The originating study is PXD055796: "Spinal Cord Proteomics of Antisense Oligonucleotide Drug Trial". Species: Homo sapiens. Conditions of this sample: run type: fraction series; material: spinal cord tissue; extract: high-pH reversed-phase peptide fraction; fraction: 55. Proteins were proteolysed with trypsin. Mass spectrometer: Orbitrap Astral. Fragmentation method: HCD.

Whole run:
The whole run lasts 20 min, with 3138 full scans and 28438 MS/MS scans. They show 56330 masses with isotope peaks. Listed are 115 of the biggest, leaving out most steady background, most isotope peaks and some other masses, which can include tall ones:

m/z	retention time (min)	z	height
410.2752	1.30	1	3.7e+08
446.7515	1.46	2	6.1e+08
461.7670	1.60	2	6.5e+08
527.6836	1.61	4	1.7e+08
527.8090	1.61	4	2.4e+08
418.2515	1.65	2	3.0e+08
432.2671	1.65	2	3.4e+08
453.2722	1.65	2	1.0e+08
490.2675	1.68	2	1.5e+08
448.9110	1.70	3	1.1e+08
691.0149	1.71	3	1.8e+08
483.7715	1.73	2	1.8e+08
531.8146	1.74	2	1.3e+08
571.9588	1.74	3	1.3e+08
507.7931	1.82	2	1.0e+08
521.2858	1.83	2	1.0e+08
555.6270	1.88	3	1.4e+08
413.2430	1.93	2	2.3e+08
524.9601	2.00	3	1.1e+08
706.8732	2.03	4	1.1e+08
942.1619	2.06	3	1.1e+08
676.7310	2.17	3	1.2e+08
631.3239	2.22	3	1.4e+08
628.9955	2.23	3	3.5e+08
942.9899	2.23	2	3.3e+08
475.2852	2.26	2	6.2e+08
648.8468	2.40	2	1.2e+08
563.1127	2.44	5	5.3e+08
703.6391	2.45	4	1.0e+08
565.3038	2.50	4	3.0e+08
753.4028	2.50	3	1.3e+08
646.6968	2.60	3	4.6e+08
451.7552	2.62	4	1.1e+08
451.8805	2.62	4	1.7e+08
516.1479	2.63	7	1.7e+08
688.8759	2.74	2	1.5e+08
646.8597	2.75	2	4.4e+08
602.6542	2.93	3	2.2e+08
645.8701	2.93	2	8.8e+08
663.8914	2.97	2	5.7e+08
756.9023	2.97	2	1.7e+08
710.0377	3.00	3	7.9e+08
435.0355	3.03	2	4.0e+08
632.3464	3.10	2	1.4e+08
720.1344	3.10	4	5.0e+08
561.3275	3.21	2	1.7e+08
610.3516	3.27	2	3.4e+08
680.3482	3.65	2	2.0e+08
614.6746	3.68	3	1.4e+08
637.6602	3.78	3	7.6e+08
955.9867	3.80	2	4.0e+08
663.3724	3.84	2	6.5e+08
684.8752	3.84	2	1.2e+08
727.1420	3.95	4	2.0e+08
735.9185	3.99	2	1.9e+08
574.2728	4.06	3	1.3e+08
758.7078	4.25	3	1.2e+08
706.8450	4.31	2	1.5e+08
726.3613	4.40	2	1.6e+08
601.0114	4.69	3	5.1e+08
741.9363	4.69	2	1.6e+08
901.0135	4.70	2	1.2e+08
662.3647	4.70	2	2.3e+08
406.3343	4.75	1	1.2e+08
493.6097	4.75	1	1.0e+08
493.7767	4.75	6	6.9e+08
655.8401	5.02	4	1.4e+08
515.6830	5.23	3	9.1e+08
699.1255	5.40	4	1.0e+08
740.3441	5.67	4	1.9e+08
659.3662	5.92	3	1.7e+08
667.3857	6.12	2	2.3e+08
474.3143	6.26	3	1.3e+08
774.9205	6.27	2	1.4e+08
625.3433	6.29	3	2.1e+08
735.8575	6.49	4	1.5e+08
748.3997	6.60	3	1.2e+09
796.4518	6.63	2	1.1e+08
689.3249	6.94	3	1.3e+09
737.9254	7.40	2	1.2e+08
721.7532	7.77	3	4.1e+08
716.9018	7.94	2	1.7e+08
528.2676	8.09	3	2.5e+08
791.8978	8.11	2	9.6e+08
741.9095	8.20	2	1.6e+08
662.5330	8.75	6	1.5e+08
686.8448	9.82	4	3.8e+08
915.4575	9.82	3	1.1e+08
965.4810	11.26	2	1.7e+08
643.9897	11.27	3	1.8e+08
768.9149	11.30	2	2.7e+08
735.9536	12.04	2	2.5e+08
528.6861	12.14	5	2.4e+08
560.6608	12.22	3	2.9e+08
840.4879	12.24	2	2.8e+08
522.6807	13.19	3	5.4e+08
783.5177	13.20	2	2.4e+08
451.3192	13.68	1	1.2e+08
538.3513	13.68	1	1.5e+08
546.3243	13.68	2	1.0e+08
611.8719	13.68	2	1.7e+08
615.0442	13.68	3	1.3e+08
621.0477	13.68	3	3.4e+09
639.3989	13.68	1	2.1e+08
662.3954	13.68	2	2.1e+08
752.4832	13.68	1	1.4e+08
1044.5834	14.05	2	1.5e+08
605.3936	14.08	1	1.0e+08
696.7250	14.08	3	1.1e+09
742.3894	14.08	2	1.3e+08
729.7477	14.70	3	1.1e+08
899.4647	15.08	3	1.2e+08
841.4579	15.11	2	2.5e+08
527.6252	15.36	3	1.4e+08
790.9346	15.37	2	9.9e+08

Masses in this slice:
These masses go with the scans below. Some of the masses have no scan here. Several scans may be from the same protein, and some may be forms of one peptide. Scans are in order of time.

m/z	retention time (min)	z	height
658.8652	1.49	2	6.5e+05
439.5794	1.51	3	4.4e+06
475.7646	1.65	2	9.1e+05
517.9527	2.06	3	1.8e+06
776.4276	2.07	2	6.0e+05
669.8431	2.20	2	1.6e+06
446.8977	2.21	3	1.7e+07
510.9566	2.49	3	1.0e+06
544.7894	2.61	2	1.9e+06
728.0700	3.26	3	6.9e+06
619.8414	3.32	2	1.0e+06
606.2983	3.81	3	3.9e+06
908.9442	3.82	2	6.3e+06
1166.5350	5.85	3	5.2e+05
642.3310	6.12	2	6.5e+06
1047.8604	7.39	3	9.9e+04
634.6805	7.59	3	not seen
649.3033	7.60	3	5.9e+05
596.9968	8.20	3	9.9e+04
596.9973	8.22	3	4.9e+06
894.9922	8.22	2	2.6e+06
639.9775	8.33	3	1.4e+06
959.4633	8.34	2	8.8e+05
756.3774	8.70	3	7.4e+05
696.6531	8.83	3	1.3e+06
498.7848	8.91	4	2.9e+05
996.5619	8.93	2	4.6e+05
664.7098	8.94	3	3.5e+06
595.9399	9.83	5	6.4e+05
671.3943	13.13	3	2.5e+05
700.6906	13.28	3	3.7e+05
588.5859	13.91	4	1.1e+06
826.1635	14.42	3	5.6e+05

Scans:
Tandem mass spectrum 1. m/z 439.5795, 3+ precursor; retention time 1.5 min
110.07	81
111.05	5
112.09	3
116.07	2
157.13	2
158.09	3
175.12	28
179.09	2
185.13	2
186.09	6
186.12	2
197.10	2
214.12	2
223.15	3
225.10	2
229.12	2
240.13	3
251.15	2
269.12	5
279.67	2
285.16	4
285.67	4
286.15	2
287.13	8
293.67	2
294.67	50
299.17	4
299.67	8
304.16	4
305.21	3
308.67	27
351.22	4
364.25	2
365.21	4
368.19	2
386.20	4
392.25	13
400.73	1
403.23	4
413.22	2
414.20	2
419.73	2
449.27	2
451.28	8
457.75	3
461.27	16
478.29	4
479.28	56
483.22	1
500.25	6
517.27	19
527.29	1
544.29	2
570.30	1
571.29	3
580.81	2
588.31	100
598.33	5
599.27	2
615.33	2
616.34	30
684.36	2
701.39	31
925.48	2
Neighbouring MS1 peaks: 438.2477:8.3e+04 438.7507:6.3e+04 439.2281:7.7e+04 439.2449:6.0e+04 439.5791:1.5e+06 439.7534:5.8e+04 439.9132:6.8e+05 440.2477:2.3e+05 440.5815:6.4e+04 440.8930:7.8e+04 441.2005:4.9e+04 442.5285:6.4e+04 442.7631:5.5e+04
Candidates:
* [+304.2071]-SSHIANVER - 0.99
Annotated peaks: 110.07 H immonium, 112.09 R-17 immonium, 157.13 IA-28 internal, 158.09 y1-17, 175.12 y1, 185.13 IA internal, 186.09 AN internal, 186.12 NV-28 internal, 197.10 SH-28 internal, 214.12 NV internal, 223.15 HI-28 internal, 225.10 SH internal, 229.12 VE internal, 251.15 HI internal, 285.16 ANV internal, 286.15 y2-18, 287.13 y2-17, 299.17 IAN internal, 299.67 b3-18(2+), 304.16 y2, 305.21 cleaved tag, 308.67 b3(2+), 364.25 a1, 365.21 b4(2+), 386.20 y3-17, 392.25 b1, 400.73 b5(2+), 403.23 y3, 414.20 ANVE internal, 419.73 y7(2+), 451.28 a2, 457.75 b6(2+), 461.27 b2-18, 479.28 b2, 500.25 y4-17, 517.27 y4, 570.30 y5-18, 571.29 y5-17, 588.31 y5, 598.33 b3-18, 616.34 b3, 684.36 y6-17, 701.39 y6, 925.48 y8

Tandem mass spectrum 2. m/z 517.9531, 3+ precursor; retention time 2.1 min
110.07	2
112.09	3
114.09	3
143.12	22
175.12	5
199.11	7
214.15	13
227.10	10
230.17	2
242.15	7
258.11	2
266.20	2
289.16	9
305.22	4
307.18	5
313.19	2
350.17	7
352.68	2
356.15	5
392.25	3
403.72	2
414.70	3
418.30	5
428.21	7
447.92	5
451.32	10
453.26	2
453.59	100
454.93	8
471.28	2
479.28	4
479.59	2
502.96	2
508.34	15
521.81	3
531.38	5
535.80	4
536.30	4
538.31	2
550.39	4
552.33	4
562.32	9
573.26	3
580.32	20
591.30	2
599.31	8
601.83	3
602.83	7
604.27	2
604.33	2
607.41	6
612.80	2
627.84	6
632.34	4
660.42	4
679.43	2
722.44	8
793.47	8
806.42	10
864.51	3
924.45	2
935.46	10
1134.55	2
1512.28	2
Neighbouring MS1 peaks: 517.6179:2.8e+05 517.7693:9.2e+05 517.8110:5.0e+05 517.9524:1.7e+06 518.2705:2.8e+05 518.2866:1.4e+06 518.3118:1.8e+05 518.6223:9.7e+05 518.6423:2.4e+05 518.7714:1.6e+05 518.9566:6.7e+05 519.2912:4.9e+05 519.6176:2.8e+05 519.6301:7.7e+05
Candidates:
* [+304.2071]-LLEM[+15.9949]VREDAR - 0.90
Annotated peaks: 112.09 R-17 immonium, 175.12 y1, 418.30 b1, 531.38 b2, 660.42 b3, 1134.55 y9

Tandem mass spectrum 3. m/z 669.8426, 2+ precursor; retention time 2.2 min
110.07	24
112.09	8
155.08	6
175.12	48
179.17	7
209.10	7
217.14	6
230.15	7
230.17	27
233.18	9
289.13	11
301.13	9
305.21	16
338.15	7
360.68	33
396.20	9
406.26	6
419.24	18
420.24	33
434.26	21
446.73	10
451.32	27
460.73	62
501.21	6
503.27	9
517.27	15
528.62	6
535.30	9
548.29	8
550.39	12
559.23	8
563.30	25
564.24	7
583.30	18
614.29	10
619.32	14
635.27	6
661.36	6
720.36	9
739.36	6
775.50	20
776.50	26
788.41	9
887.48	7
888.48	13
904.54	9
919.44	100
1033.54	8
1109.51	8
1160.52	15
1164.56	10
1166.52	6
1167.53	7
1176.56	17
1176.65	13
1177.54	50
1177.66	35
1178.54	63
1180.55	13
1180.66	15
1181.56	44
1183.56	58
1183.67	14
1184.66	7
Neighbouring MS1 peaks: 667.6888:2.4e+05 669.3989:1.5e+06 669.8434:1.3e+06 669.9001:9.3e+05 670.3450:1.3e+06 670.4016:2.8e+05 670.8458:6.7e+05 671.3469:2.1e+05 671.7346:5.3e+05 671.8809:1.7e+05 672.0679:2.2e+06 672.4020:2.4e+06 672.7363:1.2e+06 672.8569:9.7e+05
Candidates:
* [+304.2071]-DYHAELMR - 0.99
Annotated peaks: 110.07 H immonium, 112.09 R-17 immonium, 175.12 y1, 289.13 y2-17, 305.21 cleaved tag, 338.15 HAE internal, 396.20 b4(2+), 419.24 y3, 420.24 b1, 460.73 b5(2+), 501.21 YHAE internal, 517.27 b6(2+), 548.29 y4, 583.30 b2, 619.32 y5, 720.36 b3, 739.36 y6-17, 919.44 y7, 1164.56 b7

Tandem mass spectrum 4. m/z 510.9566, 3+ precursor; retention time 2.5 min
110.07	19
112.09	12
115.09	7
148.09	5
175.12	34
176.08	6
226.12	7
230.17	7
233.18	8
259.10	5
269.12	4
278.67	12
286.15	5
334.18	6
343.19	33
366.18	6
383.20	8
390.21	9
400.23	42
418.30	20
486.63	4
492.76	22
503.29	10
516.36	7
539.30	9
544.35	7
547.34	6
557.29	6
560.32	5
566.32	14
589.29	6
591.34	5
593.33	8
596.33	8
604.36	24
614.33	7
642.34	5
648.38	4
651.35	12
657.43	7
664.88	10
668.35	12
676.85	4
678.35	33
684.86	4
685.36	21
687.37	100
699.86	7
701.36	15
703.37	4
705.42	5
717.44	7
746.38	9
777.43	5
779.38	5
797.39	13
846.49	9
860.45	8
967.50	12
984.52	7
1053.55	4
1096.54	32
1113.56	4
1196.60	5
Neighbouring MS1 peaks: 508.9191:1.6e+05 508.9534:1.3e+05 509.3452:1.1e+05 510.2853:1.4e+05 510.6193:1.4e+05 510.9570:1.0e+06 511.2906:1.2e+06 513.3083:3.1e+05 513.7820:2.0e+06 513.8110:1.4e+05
Candidates:
* [+304.2071]-LEGLEERPQR - 0.99
Annotated peaks: 112.09 R-17 immonium, 175.12 y1, 226.12 PQ internal, 278.67 y4(2+), 286.15 y2-17, 334.18 y5-18(2+), 343.19 y5(2+), 383.20 y3-17, 400.23 y3, 418.30 b1, 492.76 y8(2+), 539.30 y4-17, 547.34 b2, 557.29 y9(2+), 566.32 b7(2+), 604.36 b3, 668.35 y5-17, 685.36 y5, 717.44 b4, 797.39 y6-17, 846.49 b5, 967.50 y8-17, 984.52 y8, 1096.54 y9-17, 1113.56 y9

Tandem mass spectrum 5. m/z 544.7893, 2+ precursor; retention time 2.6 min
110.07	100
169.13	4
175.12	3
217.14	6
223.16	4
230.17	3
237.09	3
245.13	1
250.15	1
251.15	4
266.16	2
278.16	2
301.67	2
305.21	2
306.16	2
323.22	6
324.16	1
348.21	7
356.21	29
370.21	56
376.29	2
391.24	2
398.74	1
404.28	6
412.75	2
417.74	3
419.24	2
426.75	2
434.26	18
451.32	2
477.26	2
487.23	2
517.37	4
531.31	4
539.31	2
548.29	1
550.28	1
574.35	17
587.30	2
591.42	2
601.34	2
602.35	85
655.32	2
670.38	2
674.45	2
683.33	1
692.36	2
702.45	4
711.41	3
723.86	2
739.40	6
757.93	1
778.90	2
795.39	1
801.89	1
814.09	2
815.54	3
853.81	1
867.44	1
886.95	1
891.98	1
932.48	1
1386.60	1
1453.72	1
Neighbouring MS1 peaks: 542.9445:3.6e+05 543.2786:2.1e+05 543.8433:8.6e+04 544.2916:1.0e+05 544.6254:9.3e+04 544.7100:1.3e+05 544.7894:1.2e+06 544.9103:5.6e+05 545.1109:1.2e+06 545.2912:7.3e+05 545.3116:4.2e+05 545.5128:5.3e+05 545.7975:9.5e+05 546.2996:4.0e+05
Candidates:
* [+304.2071]-EPAHLMS - 0.75
Annotated peaks: 110.07 H immonium, 217.14 LM-28 internal, 223.16 HL-28 internal, 237.09 y2, 245.13 LM internal, 251.15 HL internal, 305.21 cleaved tag, 306.16 PAH internal, 370.21 b4(2+), 417.74 b5-18(2+), 419.24 PAHL internal, 426.75 b5(2+), 434.26 b1, 487.23 y4, 531.31 b2, 550.28 PAHLM internal, 574.35 a3, 602.35 b3, 655.32 y6, 711.41 a4, 739.40 b4

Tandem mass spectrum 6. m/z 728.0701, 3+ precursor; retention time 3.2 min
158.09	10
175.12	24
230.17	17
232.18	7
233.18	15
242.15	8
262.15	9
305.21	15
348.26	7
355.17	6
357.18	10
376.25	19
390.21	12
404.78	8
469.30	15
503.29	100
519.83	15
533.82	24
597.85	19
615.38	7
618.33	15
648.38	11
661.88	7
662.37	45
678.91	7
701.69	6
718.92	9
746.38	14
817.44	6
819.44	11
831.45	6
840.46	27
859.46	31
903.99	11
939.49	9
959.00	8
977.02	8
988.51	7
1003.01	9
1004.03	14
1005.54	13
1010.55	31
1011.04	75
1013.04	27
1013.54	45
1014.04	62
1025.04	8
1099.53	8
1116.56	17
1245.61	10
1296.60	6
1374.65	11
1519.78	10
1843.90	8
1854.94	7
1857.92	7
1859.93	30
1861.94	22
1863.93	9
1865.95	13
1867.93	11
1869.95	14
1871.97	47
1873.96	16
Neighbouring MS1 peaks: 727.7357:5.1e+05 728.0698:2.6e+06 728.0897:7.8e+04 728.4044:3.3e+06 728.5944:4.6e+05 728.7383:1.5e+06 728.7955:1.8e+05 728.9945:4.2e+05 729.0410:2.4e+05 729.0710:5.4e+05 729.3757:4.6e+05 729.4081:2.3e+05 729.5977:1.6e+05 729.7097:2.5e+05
Candidates:
* [+304.2071]-AK[+304.2071]EEQELQDIQSR - 0.99
Annotated peaks: 158.09 y1-17, 175.12 y1, 242.15 LQ internal, 262.15 y2, 305.21 cleaved tag, 348.26 a1, 357.18 LQD internal, 376.25 b1, 390.21 y3, 404.78 b2(2+), 469.30 b3(2+), 503.29 y4, 533.82 b4(2+), 597.85 b5(2+), 618.33 y5, 662.37 b6(2+), 718.92 b7(2+), 746.38 y6, 831.45 b9-18(2+), 840.46 b9(2+), 859.46 y7, 903.99 y12(2+), 988.51 y8, 1099.53 y9-17, 1116.56 y9, 1245.61 y10, 1374.65 y11

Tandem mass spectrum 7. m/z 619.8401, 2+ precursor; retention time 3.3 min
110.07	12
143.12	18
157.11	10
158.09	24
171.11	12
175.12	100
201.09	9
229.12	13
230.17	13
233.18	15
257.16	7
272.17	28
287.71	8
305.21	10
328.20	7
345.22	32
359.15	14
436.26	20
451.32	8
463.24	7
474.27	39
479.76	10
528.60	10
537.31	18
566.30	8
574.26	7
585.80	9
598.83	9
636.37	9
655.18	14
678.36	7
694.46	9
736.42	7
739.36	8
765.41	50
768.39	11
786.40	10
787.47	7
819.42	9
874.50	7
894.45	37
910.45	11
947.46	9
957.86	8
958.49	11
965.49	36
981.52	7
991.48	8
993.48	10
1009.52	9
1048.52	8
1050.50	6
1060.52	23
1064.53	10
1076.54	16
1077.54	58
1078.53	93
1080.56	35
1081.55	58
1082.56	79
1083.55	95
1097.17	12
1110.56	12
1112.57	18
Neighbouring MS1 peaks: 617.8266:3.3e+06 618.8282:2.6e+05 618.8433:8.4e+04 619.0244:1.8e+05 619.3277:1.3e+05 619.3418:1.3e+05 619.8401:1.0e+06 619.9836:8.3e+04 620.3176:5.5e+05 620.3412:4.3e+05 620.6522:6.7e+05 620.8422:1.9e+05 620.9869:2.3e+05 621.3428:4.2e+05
Candidates:
* [+304.2071]-MTVEEAVR - 0.99
Annotated peaks: 157.11 y1-18, 158.09 y1-17, 175.12 y1, 229.12 y4-17(2+), 257.16 y2-17, 305.21 cleaved tag, 328.20 y3-17, 345.22 y3, 436.26 b1, 474.27 y4, 537.31 b2, 636.37 b3, 765.41 b4, 786.40 y7-17, 894.45 b5, 965.49 b6

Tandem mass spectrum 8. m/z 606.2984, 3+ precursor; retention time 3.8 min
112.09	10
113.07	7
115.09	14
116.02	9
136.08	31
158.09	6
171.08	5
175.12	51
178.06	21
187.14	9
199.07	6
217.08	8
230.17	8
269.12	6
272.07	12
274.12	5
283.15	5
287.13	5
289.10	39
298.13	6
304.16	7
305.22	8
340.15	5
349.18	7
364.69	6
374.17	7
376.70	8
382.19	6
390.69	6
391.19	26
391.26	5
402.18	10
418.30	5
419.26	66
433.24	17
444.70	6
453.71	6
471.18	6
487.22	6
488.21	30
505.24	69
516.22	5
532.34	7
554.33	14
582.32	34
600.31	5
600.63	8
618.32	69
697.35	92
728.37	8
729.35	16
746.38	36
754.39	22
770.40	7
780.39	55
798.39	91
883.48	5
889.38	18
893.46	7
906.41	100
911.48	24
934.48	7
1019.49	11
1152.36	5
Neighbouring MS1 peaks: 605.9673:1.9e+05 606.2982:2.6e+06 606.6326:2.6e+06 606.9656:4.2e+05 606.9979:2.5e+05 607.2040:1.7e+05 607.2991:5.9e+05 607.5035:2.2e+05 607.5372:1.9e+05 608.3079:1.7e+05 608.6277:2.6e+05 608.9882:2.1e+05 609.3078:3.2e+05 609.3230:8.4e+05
Candidates:
* [+304.2071]-NYDTIC[+57.0215]QINSER - 0.99
Annotated peaks: 112.09 R-17 immonium, 136.08 Y immonium, 158.09 y1-17, 175.12 y1, 199.07 DT-18 internal, 217.08 DT internal, 274.12 IC[+57.0215] internal, 287.13 y2-17, 289.10 C[+57.0215]Q internal, 304.16 y2, 305.22 cleaved tag, 364.69 y6-18(2+), 374.17 y3-17, 391.19 y3, 391.26 a1, 402.18 IC[+57.0215]Q internal, 419.26 b1, 444.70 y7-18(2+), 453.71 y7(2+), 487.22 y4-18, 488.21 y4-17, 505.24 y4, 516.22 C[+57.0215]QIN internal, 554.33 a2, 582.32 b2, 600.31 y5-18, 600.63 parent-17(3+), 618.32 y5, 697.35 b3, 728.37 y6-18, 729.35 y6-17, 746.38 y6, 770.40 a4, 780.39 b4-18, 798.39 b4, 883.48 a5, 889.38 y7-17, 893.46 b5-18, 906.41 y7, 911.48 b5, 1019.49 y8

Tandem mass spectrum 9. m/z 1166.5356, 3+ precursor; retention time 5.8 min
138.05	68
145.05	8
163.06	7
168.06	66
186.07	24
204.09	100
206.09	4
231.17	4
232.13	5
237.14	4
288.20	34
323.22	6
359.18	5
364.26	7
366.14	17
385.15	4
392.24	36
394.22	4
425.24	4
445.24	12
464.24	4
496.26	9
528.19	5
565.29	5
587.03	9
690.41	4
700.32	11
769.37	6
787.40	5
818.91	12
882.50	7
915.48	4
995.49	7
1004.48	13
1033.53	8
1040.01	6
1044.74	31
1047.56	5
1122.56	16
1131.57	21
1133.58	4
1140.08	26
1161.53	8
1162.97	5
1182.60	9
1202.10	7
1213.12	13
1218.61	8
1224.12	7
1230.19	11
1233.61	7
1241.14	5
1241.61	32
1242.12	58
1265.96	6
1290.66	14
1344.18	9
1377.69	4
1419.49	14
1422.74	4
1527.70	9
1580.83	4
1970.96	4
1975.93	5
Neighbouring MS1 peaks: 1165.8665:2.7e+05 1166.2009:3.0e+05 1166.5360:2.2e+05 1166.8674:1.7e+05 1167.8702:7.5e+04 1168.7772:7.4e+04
Candidates: none found

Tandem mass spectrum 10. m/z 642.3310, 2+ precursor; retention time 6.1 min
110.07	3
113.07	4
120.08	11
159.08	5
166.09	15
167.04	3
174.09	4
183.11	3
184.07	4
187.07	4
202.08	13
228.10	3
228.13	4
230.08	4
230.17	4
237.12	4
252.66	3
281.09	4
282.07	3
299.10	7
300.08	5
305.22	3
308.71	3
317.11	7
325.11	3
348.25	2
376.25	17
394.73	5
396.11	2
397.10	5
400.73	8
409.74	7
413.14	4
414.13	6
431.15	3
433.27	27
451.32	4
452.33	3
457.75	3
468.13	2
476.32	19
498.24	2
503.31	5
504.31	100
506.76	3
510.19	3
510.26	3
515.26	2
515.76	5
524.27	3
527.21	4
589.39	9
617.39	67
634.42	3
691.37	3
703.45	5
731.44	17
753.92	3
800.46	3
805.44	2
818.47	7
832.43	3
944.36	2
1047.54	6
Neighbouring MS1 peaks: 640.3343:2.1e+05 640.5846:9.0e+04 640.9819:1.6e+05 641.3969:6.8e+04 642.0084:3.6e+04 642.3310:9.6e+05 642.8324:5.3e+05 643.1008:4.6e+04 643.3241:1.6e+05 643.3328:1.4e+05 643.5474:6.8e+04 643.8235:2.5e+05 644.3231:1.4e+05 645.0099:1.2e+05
Candidates:
* [+304.2071]-AGALNSNDAF - 0.99
Annotated peaks: 120.08 F immonium, 159.08 DA-28 internal, 166.09 y1, 174.09 NS-28 internal, 184.07 NS-18 internal, 187.07 DA internal, 202.08 NS internal, 228.13 LN internal, 230.08 ND internal, 237.12 y2, 299.10 SND-18 internal, 317.11 SND internal, 348.25 a1, 376.25 b1, 431.15 NSND internal, 433.27 b2, 476.32 a3, 504.31 b3, 589.39 a4, 617.39 b4, 703.45 a5, 731.44 b5, 800.46 b6-18, 818.47 b6, 1047.54 b8

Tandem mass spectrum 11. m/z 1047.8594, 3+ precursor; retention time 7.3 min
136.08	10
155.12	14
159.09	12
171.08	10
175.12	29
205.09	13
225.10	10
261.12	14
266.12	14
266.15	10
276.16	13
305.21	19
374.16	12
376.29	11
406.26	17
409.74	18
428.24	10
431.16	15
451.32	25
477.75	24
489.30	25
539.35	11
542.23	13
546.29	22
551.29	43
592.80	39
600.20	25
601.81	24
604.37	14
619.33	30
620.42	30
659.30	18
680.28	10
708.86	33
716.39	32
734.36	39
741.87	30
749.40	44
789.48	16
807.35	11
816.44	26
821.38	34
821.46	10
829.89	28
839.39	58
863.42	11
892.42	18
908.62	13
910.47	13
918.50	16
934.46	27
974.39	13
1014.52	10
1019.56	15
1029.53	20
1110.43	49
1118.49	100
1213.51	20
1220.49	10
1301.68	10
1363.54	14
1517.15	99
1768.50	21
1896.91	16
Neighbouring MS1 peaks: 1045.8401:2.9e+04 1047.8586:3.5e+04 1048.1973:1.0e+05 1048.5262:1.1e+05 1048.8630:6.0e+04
Candidates:
* [+304.2071]-ANEPTHFTVDC[+57.0215]TEAGEGDVSVGIK[+304.2071] - 0.90
Annotated peaks: 305.21 cleaved tag, 451.32 y1, 477.75 b6(2+), 551.29 b7(2+), 592.80 b8-18(2+), 601.81 b8(2+), 619.33 b3, 708.86 b10(2+), 716.39 b4, 839.39 b12(2+), 863.42 y14(2+), 1118.49 b18(2+), 1301.68 b9

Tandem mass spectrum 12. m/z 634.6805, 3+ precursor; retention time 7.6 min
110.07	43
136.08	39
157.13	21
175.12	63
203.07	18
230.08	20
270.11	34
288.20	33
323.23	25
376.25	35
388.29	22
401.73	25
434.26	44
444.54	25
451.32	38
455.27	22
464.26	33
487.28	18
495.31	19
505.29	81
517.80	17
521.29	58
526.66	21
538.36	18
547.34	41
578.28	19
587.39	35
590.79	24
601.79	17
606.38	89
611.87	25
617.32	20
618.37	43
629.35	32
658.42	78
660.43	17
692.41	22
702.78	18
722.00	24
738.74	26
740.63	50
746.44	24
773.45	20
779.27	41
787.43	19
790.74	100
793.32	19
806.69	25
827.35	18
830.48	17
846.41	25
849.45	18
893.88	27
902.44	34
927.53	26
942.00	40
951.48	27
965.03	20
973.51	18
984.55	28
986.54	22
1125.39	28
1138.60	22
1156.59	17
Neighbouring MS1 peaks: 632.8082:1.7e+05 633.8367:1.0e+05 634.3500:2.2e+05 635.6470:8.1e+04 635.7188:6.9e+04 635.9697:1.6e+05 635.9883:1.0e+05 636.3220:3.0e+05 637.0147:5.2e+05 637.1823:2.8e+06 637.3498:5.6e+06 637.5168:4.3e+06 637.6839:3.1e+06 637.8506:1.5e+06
Candidates:
* [+304.2071]-AELQGDGPGDASLVLR - 0.99
Annotated peaks: 175.12 y1, 230.08 GDG internal, 288.20 y2, 376.25 b1, 455.27 y9-18(2+), 464.26 y9(2+), 487.28 b2-18, 505.29 b2, 587.39 y5, 618.37 b3, 658.42 y6, 746.44 b4, 773.45 y7, 830.48 y8, 927.53 y9, 984.55 y10, 1138.60 y12-18, 1156.59 y12

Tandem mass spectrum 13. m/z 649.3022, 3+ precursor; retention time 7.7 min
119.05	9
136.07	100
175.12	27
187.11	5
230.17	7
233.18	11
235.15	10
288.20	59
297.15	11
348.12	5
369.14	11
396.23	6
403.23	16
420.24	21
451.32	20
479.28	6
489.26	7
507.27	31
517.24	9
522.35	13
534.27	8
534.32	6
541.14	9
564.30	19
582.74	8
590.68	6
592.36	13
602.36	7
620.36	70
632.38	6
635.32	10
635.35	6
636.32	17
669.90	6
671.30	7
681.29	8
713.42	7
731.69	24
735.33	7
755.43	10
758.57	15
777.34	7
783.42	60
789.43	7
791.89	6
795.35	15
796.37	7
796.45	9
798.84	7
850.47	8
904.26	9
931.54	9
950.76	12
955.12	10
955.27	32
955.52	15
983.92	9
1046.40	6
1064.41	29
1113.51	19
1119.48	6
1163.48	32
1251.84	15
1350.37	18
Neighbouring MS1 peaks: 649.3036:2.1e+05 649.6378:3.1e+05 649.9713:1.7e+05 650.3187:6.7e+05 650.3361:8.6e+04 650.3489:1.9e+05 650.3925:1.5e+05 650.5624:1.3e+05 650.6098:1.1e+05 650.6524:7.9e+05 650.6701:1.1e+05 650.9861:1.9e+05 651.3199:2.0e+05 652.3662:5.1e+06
Candidates:
* [+304.2071]-DSLYVDGD[-18.0106]C[+57.0215]TMDIR - 0.45
* [+304.2071]-DSLYVD[-18.0106]GDC[+57.0215]TMDIR - 0.45
Annotated peaks (best match): 136.07 Y immonium, 175.12 y1, 288.20 y2, 369.14 VDGD[-18.0106] internal, 403.23 y3, 420.24 b1, 479.28 a2, 489.26 b2-18, 507.27 b2, 517.24 y4-17, 534.27 y4, 592.36 a3, 620.36 b3, 635.32 y5, 777.34 y6-18, 783.42 b4, 795.35 y6, 1046.40 y9-18, 1064.41 y9, 1163.48 y10

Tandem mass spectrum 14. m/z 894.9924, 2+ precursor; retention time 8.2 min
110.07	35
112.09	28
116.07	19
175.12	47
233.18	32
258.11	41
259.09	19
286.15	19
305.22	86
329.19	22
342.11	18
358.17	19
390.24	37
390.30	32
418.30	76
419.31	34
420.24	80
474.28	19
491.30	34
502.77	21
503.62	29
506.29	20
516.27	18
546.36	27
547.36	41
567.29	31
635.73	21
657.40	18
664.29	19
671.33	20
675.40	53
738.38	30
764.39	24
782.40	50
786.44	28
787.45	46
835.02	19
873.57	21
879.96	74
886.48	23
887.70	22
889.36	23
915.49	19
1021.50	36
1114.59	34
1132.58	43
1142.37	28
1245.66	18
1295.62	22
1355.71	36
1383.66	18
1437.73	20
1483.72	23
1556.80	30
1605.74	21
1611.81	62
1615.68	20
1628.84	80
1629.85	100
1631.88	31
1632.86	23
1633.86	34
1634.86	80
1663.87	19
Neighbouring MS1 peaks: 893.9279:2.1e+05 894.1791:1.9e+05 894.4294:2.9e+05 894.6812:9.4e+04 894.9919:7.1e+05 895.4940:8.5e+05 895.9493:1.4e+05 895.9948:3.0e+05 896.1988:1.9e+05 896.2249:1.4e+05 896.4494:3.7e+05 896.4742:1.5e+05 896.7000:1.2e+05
Candidates:
* [+304.2071]-LQEAQEELAGLQR - 0.99
Annotated peaks: 112.09 R-17 immonium, 175.12 y1, 286.15 y2-17, 305.22 cleaved tag, 390.30 a1, 418.30 b1, 546.36 b2, 657.40 y6, 675.40 b3, 786.44 y7, 886.48 parent-17(2+), 915.49 y8, 1114.59 y10, 1132.58 b7, 1245.66 b8, 1355.71 b10-18

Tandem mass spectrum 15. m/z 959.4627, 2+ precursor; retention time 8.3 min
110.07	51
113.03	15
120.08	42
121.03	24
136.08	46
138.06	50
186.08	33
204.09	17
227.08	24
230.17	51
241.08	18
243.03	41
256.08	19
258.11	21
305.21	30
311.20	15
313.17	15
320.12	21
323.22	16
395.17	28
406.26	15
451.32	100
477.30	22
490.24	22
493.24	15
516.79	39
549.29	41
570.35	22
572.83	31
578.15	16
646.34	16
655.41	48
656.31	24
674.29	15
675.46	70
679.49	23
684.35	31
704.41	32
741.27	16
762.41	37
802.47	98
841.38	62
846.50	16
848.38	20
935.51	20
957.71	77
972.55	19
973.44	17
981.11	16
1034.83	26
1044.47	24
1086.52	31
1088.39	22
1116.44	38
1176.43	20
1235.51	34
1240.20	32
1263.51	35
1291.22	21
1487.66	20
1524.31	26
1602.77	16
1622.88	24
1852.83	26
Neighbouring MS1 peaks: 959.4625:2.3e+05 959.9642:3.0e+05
Candidates:
* [+304.2071]-EDYEC[+57.0215]DFGFK[+304.2071] - 0.99
Annotated peaks: 120.08 F immonium, 136.08 Y immonium, 305.21 cleaved tag, 320.12 DFG internal, 406.26 a1, 451.32 y1, 549.29 b2, 655.41 y3, 684.35 a3, 802.47 y4, 841.38 b4, 1116.44 b6, 1235.51 a7, 1263.51 b7

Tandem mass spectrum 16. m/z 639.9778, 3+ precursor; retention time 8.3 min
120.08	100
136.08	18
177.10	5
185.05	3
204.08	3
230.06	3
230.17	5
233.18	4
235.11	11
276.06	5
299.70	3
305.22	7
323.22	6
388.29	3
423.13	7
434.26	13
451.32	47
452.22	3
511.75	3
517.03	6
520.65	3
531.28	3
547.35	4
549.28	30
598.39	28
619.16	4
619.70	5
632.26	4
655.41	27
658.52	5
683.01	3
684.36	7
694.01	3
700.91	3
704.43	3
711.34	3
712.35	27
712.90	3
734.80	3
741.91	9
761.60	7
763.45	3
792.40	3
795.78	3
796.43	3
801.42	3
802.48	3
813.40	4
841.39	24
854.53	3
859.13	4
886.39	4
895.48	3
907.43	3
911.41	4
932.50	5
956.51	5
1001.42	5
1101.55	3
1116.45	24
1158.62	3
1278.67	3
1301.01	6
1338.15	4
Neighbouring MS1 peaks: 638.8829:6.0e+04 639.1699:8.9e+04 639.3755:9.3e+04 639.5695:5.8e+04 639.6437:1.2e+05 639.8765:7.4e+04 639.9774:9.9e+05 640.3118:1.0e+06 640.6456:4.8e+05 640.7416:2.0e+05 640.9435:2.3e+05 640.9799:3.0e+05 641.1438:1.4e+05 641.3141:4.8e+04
The same neutral mass as scan 15, in a different charge state and at about the same time. The peaks in common include scan 15's b2, b4, b6, y1, y3 and y4.
Candidates:
* [+304.2071]-EDYEC[+57.0215]DFGFK[+304.2071] - 0.99
Annotated peaks: 120.08 F immonium, 136.08 Y immonium, 276.06 C[+57.0215]D internal, 299.70 y2(2+), 305.22 cleaved tag, 423.13 C[+57.0215]DF internal, 434.26 b1, 451.32 y1, 531.28 b2-18, 549.28 b2, 598.39 y2, 655.41 y3, 712.35 b3, 802.48 y4, 813.40 a4, 841.39 b4, 1001.42 b5, 1116.45 b6

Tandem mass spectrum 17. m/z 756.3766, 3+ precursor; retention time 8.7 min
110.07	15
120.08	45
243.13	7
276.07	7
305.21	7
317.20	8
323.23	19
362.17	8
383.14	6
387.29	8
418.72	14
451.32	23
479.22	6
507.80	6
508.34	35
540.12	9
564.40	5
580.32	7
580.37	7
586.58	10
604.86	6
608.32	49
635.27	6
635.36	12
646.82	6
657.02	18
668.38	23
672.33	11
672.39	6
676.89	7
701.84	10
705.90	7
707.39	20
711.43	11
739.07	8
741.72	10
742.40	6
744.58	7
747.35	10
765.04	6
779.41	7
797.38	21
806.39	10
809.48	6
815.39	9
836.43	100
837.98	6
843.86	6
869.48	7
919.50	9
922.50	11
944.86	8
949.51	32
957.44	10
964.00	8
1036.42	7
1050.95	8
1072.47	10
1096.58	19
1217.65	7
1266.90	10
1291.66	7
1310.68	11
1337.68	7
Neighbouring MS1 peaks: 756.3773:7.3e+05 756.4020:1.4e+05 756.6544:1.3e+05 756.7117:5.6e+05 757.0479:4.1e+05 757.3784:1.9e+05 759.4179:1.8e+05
Candidates:
* [+304.2071]-SSEVEIFVDC[+57.0215]EC[+57.0215]GK[+304.2071] - 0.99
Annotated peaks: 120.08 F immonium, 243.13 EI internal, 276.07 DC[+57.0215] internal, 305.21 cleaved tag, 362.17 FVD internal, 451.32 y1, 479.22 y5(2+), 508.34 y2, 580.32 a3, 608.32 b3, 668.38 y3, 707.39 b4, 779.41 y4-18, 836.43 b5, 949.51 b6, 957.44 y5, 1072.47 y6, 1096.58 b7, 1310.68 b9

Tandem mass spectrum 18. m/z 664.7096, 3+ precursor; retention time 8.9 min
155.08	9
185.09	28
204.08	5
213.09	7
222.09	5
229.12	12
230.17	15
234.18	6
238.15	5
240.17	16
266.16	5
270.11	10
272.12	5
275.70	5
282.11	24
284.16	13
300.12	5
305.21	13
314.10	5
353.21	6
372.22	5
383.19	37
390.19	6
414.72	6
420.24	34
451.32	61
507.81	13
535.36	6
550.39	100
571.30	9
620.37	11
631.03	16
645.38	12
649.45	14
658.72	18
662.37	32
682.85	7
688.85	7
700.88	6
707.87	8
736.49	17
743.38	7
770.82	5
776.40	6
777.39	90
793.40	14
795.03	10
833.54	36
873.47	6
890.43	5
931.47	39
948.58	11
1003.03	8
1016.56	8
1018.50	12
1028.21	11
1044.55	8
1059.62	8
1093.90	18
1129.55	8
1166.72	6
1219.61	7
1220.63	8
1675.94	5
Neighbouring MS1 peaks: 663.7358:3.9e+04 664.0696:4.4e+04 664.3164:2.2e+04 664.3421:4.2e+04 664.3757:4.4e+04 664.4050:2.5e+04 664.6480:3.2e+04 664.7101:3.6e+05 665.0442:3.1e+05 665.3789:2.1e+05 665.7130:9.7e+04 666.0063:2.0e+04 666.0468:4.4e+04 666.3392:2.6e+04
Candidates:
* [+304.2071]-DLEDPGIDPSVVK[+304.2071] - 0.99
Annotated peaks: 155.08 PG internal, 185.09 PS internal, 213.09 DP internal, 229.12 ID internal, 270.11 DPG internal, 275.70 y2(2+), 282.11 DPS-18 internal, 300.12 DPS internal, 305.21 cleaved tag, 383.19 DPGI internal, 420.24 b1, 451.32 y1, 550.39 y2, 649.45 y3, 662.37 b3, 736.49 y4, 777.39 b4, 833.54 y5, 931.47 b6, 1016.56 a7, 1044.55 b7

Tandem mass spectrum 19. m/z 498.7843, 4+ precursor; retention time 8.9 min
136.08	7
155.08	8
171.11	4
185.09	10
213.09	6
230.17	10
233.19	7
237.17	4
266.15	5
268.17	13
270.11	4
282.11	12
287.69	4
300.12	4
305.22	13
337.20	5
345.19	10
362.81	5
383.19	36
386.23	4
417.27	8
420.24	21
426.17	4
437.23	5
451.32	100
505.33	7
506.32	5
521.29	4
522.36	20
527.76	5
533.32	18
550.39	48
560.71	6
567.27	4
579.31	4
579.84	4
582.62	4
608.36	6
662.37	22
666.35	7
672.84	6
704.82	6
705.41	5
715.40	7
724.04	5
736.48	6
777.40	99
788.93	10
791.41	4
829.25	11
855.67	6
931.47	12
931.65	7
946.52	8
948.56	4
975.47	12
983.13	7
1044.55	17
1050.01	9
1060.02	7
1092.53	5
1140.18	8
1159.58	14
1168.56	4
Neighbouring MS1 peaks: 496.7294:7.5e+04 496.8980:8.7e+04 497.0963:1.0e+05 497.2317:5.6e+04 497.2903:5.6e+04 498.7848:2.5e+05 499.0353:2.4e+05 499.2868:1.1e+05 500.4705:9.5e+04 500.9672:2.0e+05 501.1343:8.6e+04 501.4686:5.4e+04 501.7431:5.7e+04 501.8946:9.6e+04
Same neutral mass as scan 18, in a different charge state and at about the same time. The peaks in common include scan 18's b1, b3, b4, b6, b7, y1, y2 and y4.
Candidates:
* [+304.2071]-DLEDPGIDPSVVK[+304.2071] - 0.99
Annotated peaks: 155.08 PG internal, 171.11 GI internal, 185.09 PS internal, 213.09 DP internal, 268.17 PGI internal, 270.11 DPG internal, 282.11 DPS-18 internal, 300.12 DPS internal, 305.22 cleaved tag, 383.19 DPGI internal, 417.27 y5(2+), 420.24 b1, 451.32 y1, 505.33 a2, 533.32 b2, 550.39 y2, 567.27 PGIDPS internal, 608.36 y9(2+), 662.37 b3, 736.48 y4, 777.40 b4, 931.47 b6, 948.56 y6, 1044.55 b7, 1159.58 b8

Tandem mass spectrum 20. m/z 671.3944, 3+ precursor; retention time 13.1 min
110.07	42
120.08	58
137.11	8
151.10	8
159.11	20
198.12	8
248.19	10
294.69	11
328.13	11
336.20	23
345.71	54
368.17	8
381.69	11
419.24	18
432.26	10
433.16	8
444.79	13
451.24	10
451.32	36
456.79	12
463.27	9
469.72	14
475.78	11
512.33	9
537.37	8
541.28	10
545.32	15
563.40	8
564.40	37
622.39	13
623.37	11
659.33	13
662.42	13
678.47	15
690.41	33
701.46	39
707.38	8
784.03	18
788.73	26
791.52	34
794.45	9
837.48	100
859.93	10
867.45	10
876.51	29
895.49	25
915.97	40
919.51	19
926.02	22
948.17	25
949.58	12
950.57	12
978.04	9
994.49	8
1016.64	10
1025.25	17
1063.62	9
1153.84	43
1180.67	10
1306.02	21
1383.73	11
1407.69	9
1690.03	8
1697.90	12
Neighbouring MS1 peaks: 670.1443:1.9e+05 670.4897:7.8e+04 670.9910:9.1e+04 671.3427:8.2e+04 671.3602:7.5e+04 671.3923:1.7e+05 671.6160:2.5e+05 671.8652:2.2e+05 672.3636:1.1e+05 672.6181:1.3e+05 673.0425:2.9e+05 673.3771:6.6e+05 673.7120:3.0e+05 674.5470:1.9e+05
Candidates:
* [+304.2071]-NGTLFIMVMHIK[+304.2071] - 0.99
Annotated peaks: 110.07 H immonium, 120.08 F immonium, 368.17 VMH internal, 451.32 y1, 564.40 y2, 662.42 a4, 690.41 b4, 701.46 y3, 837.48 b5, 950.57 b6, 1180.67 b8

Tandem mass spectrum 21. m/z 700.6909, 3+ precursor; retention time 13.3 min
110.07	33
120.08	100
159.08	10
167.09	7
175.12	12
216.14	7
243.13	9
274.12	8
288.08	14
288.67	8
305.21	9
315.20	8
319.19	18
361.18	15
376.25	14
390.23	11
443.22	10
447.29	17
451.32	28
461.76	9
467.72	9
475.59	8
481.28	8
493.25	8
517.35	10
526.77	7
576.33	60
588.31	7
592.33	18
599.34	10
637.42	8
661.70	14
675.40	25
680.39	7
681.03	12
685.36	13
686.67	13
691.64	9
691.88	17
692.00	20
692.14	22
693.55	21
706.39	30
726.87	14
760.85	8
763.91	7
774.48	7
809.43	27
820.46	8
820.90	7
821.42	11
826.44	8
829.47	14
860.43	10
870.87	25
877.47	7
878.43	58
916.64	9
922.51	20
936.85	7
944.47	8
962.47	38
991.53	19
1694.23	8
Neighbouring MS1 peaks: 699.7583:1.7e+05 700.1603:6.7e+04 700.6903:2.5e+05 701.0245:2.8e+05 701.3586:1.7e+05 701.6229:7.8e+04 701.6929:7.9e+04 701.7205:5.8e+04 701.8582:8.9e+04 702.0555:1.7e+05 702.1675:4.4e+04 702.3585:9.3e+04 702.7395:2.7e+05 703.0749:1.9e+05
Candidates:
* [+304.2071]-AAEVGDDFLGDFVVGER - 0.99
Annotated peaks: 120.08 F immonium, 175.12 y1, 288.08 GDD internal, 305.21 cleaved tag, 361.18 y3, 376.25 b1, 443.22 y4-17, 447.29 b2, 576.33 b3, 675.40 b4, 706.39 y6, 821.42 y7, 860.43 y8-18, 878.43 y8, 944.47 b7-18, 962.47 b7, 991.53 y9

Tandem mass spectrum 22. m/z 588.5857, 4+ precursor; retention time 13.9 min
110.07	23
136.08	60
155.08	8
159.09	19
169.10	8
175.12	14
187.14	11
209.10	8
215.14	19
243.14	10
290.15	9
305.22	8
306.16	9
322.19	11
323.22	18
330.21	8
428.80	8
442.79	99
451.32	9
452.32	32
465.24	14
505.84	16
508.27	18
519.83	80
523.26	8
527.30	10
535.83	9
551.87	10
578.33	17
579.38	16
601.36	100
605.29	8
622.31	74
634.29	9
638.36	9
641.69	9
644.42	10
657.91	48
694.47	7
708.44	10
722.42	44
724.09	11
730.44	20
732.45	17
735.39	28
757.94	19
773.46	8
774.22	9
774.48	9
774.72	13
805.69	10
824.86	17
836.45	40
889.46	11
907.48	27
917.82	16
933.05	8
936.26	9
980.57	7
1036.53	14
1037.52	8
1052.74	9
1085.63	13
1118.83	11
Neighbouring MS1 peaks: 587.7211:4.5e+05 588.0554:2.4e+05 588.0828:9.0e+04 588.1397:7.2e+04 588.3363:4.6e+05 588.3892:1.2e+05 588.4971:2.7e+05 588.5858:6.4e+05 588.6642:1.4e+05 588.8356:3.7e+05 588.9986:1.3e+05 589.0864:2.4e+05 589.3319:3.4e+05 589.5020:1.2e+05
Candidates:
* [+304.2071]-FK[+304.2071]PGYLEATLNWFR isolated at M+1 - 0.99
Annotated peaks: 136.08 Y immonium, 155.08 PG internal, 159.09 W immonium, 175.12 y1, 187.14 TL-28 internal, 215.14 TL internal, 322.19 y2, 442.79 b2(2+), 508.27 y3, 519.83 b4(2+), 601.36 b5(2+), 605.29 y4-17, 622.31 y4, 657.91 b6(2+), 722.42 b7(2+), 735.39 y5, 757.94 b8(2+), 836.45 y6, 889.46 y7-18, 907.48 y7, 1036.53 y8

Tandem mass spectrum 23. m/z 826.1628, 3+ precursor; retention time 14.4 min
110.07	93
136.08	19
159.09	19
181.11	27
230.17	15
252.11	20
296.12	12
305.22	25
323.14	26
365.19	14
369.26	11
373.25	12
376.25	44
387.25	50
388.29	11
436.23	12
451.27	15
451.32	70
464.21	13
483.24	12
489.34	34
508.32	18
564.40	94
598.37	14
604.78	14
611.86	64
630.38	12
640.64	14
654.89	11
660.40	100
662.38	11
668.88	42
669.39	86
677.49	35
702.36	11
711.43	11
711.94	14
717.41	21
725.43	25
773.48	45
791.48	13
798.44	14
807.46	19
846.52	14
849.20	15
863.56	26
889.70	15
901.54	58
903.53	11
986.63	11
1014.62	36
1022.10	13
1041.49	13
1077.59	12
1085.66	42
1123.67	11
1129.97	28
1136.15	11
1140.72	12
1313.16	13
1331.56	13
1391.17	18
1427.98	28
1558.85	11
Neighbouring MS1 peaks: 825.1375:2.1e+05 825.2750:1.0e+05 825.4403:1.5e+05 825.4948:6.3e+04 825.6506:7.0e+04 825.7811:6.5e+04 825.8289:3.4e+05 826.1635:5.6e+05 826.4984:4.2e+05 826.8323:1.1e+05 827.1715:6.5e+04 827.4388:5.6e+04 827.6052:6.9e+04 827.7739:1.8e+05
Candidates:
* [+304.2071]-ALGNIQIAHNLYWLLK[+304.2071] isolated at M+1 - 0.99
Annotated peaks: 110.07 H immonium, 136.08 Y immonium, 159.09 W immonium, 252.11 HN internal, 323.14 AHN internal, 365.19 HNL internal, 376.25 b1, 451.32 y1, 489.34 b2, 564.40 y2, 611.86 b9(2+), 660.40 b4, 668.88 b10(2+), 669.39 b10(2+)+i, 677.49 y3, 725.43 b11(2+), 773.48 b5, 798.44 b12-17(2+), 863.56 y4, 901.54 b6, 986.63 a7, 1014.62 b7, 1085.66 b8

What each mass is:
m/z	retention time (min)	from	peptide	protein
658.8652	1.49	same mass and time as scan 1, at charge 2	[+304.2071]-SSHIANVER	GSN
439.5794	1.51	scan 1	[+304.2071]-SSHIANVER	GSN
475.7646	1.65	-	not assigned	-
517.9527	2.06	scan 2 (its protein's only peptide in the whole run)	[+304.2071]-LLEM[+15.9949]VREDAR	CCDC60 (rests on one peptide)
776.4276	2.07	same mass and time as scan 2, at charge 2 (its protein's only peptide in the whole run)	[+304.2071]-LLEM[+15.9949]VREDAR	CCDC60 (rests on one peptide)
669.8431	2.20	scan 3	[+304.2071]-DYHAELMR	DST
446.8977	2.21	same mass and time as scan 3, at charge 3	[+304.2071]-DYHAELMR	DST
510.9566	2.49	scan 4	[+304.2071]-LEGLEERPQR	PSMA1
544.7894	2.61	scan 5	[+304.2071]-EPAHLMS (uncertain)	GSN, if the peptide is right
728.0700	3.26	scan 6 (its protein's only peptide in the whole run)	[+304.2071]-AK[+304.2071]EEQELQDIQSR	GPM6B (rests on one peptide)
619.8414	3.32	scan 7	[+304.2071]-MTVEEAVR	DST
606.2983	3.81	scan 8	[+304.2071]-NYDTIC[+57.0215]QINSER	DST
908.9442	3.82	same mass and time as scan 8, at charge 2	[+304.2071]-NYDTIC[+57.0215]QINSER	DST
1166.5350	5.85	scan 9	not assigned	-
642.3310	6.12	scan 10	[+304.2071]-AGALNSNDAF	GSN
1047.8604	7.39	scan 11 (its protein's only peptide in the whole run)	[+304.2071]-ANEPTHFTVDC[+57.0215]TEAGEGDVSVGIK[+304.2071]	FLNB (rests on one peptide)
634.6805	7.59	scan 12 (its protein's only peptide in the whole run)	[+304.2071]-AELQGDGPGDASLVLR	HAPLN4 (rests on one peptide)
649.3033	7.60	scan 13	[+304.2071]-DSLYVDGD[-18.0106]C[+57.0215]TMDIR (site uncertain)	PFN2
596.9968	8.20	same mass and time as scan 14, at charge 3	[+304.2071]-LQEAQEELAGLQR	CLIP2
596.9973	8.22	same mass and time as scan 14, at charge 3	[+304.2071]-LQEAQEELAGLQR	CLIP2
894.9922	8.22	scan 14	[+304.2071]-LQEAQEELAGLQR	CLIP2
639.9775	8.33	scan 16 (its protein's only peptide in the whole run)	[+304.2071]-EDYEC[+57.0215]DFGFK[+304.2071]	SORL1 (rests on one peptide)
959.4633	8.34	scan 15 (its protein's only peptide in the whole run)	[+304.2071]-EDYEC[+57.0215]DFGFK[+304.2071]	SORL1 (rests on one peptide)
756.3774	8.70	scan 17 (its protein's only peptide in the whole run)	[+304.2071]-SSEVEIFVDC[+57.0215]EC[+57.0215]GK[+304.2071]	TPH2 (rests on one peptide)
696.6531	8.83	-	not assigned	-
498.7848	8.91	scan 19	[+304.2071]-DLEDPGIDPSVVK[+304.2071]	DST
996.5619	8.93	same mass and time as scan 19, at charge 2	[+304.2071]-DLEDPGIDPSVVK[+304.2071]	DST
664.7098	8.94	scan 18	[+304.2071]-DLEDPGIDPSVVK[+304.2071]	DST
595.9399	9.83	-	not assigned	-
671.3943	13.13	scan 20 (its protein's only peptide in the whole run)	[+304.2071]-NGTLFIMVMHIK[+304.2071]	PIK3C2A (rests on one peptide)
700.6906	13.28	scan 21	[+304.2071]-AAEVGDDFLGDFVVGER	CLIP2
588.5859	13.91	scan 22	[+304.2071]-FK[+304.2071]PGYLEATLNWFR isolated at M+1	PPA2
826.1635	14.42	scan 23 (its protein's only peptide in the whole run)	[+304.2071]-ALGNIQIAHNLYWLLK[+304.2071] isolated at M+1	PIK3C2A (rests on one peptide)

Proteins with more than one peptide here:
- Scans 1 and 10: 2 peptides of Gelsolin (GSN, P06396). These scans cover residues 411-419 and 585-594 of its 782 residues. Scan 5 may belong here too.
- Scans 3, 7, 8, 18 and 19: 4 peptides of Dystonin (DST, Q03001). These scans cover residues 739-746, 1794-1801, 5917-5928 and 6183-6195 of its 7570 residues.
- Scans 14 and 21: 2 peptides of CAP-Gly domain-containing linker protein 2 (CLIP2, Q9UDT6). These scans cover residues 68-84 and 689-701 of its 1046 residues.
- Scans 20 and 23: 2 peptides of Phosphatidylinositol 4-phosphate 3-kinase C2 domain-containing subunit alpha (PIK3C2A, O00443). These scans cover residues 1000-1015 and 1571-1582 of its 1686 residues.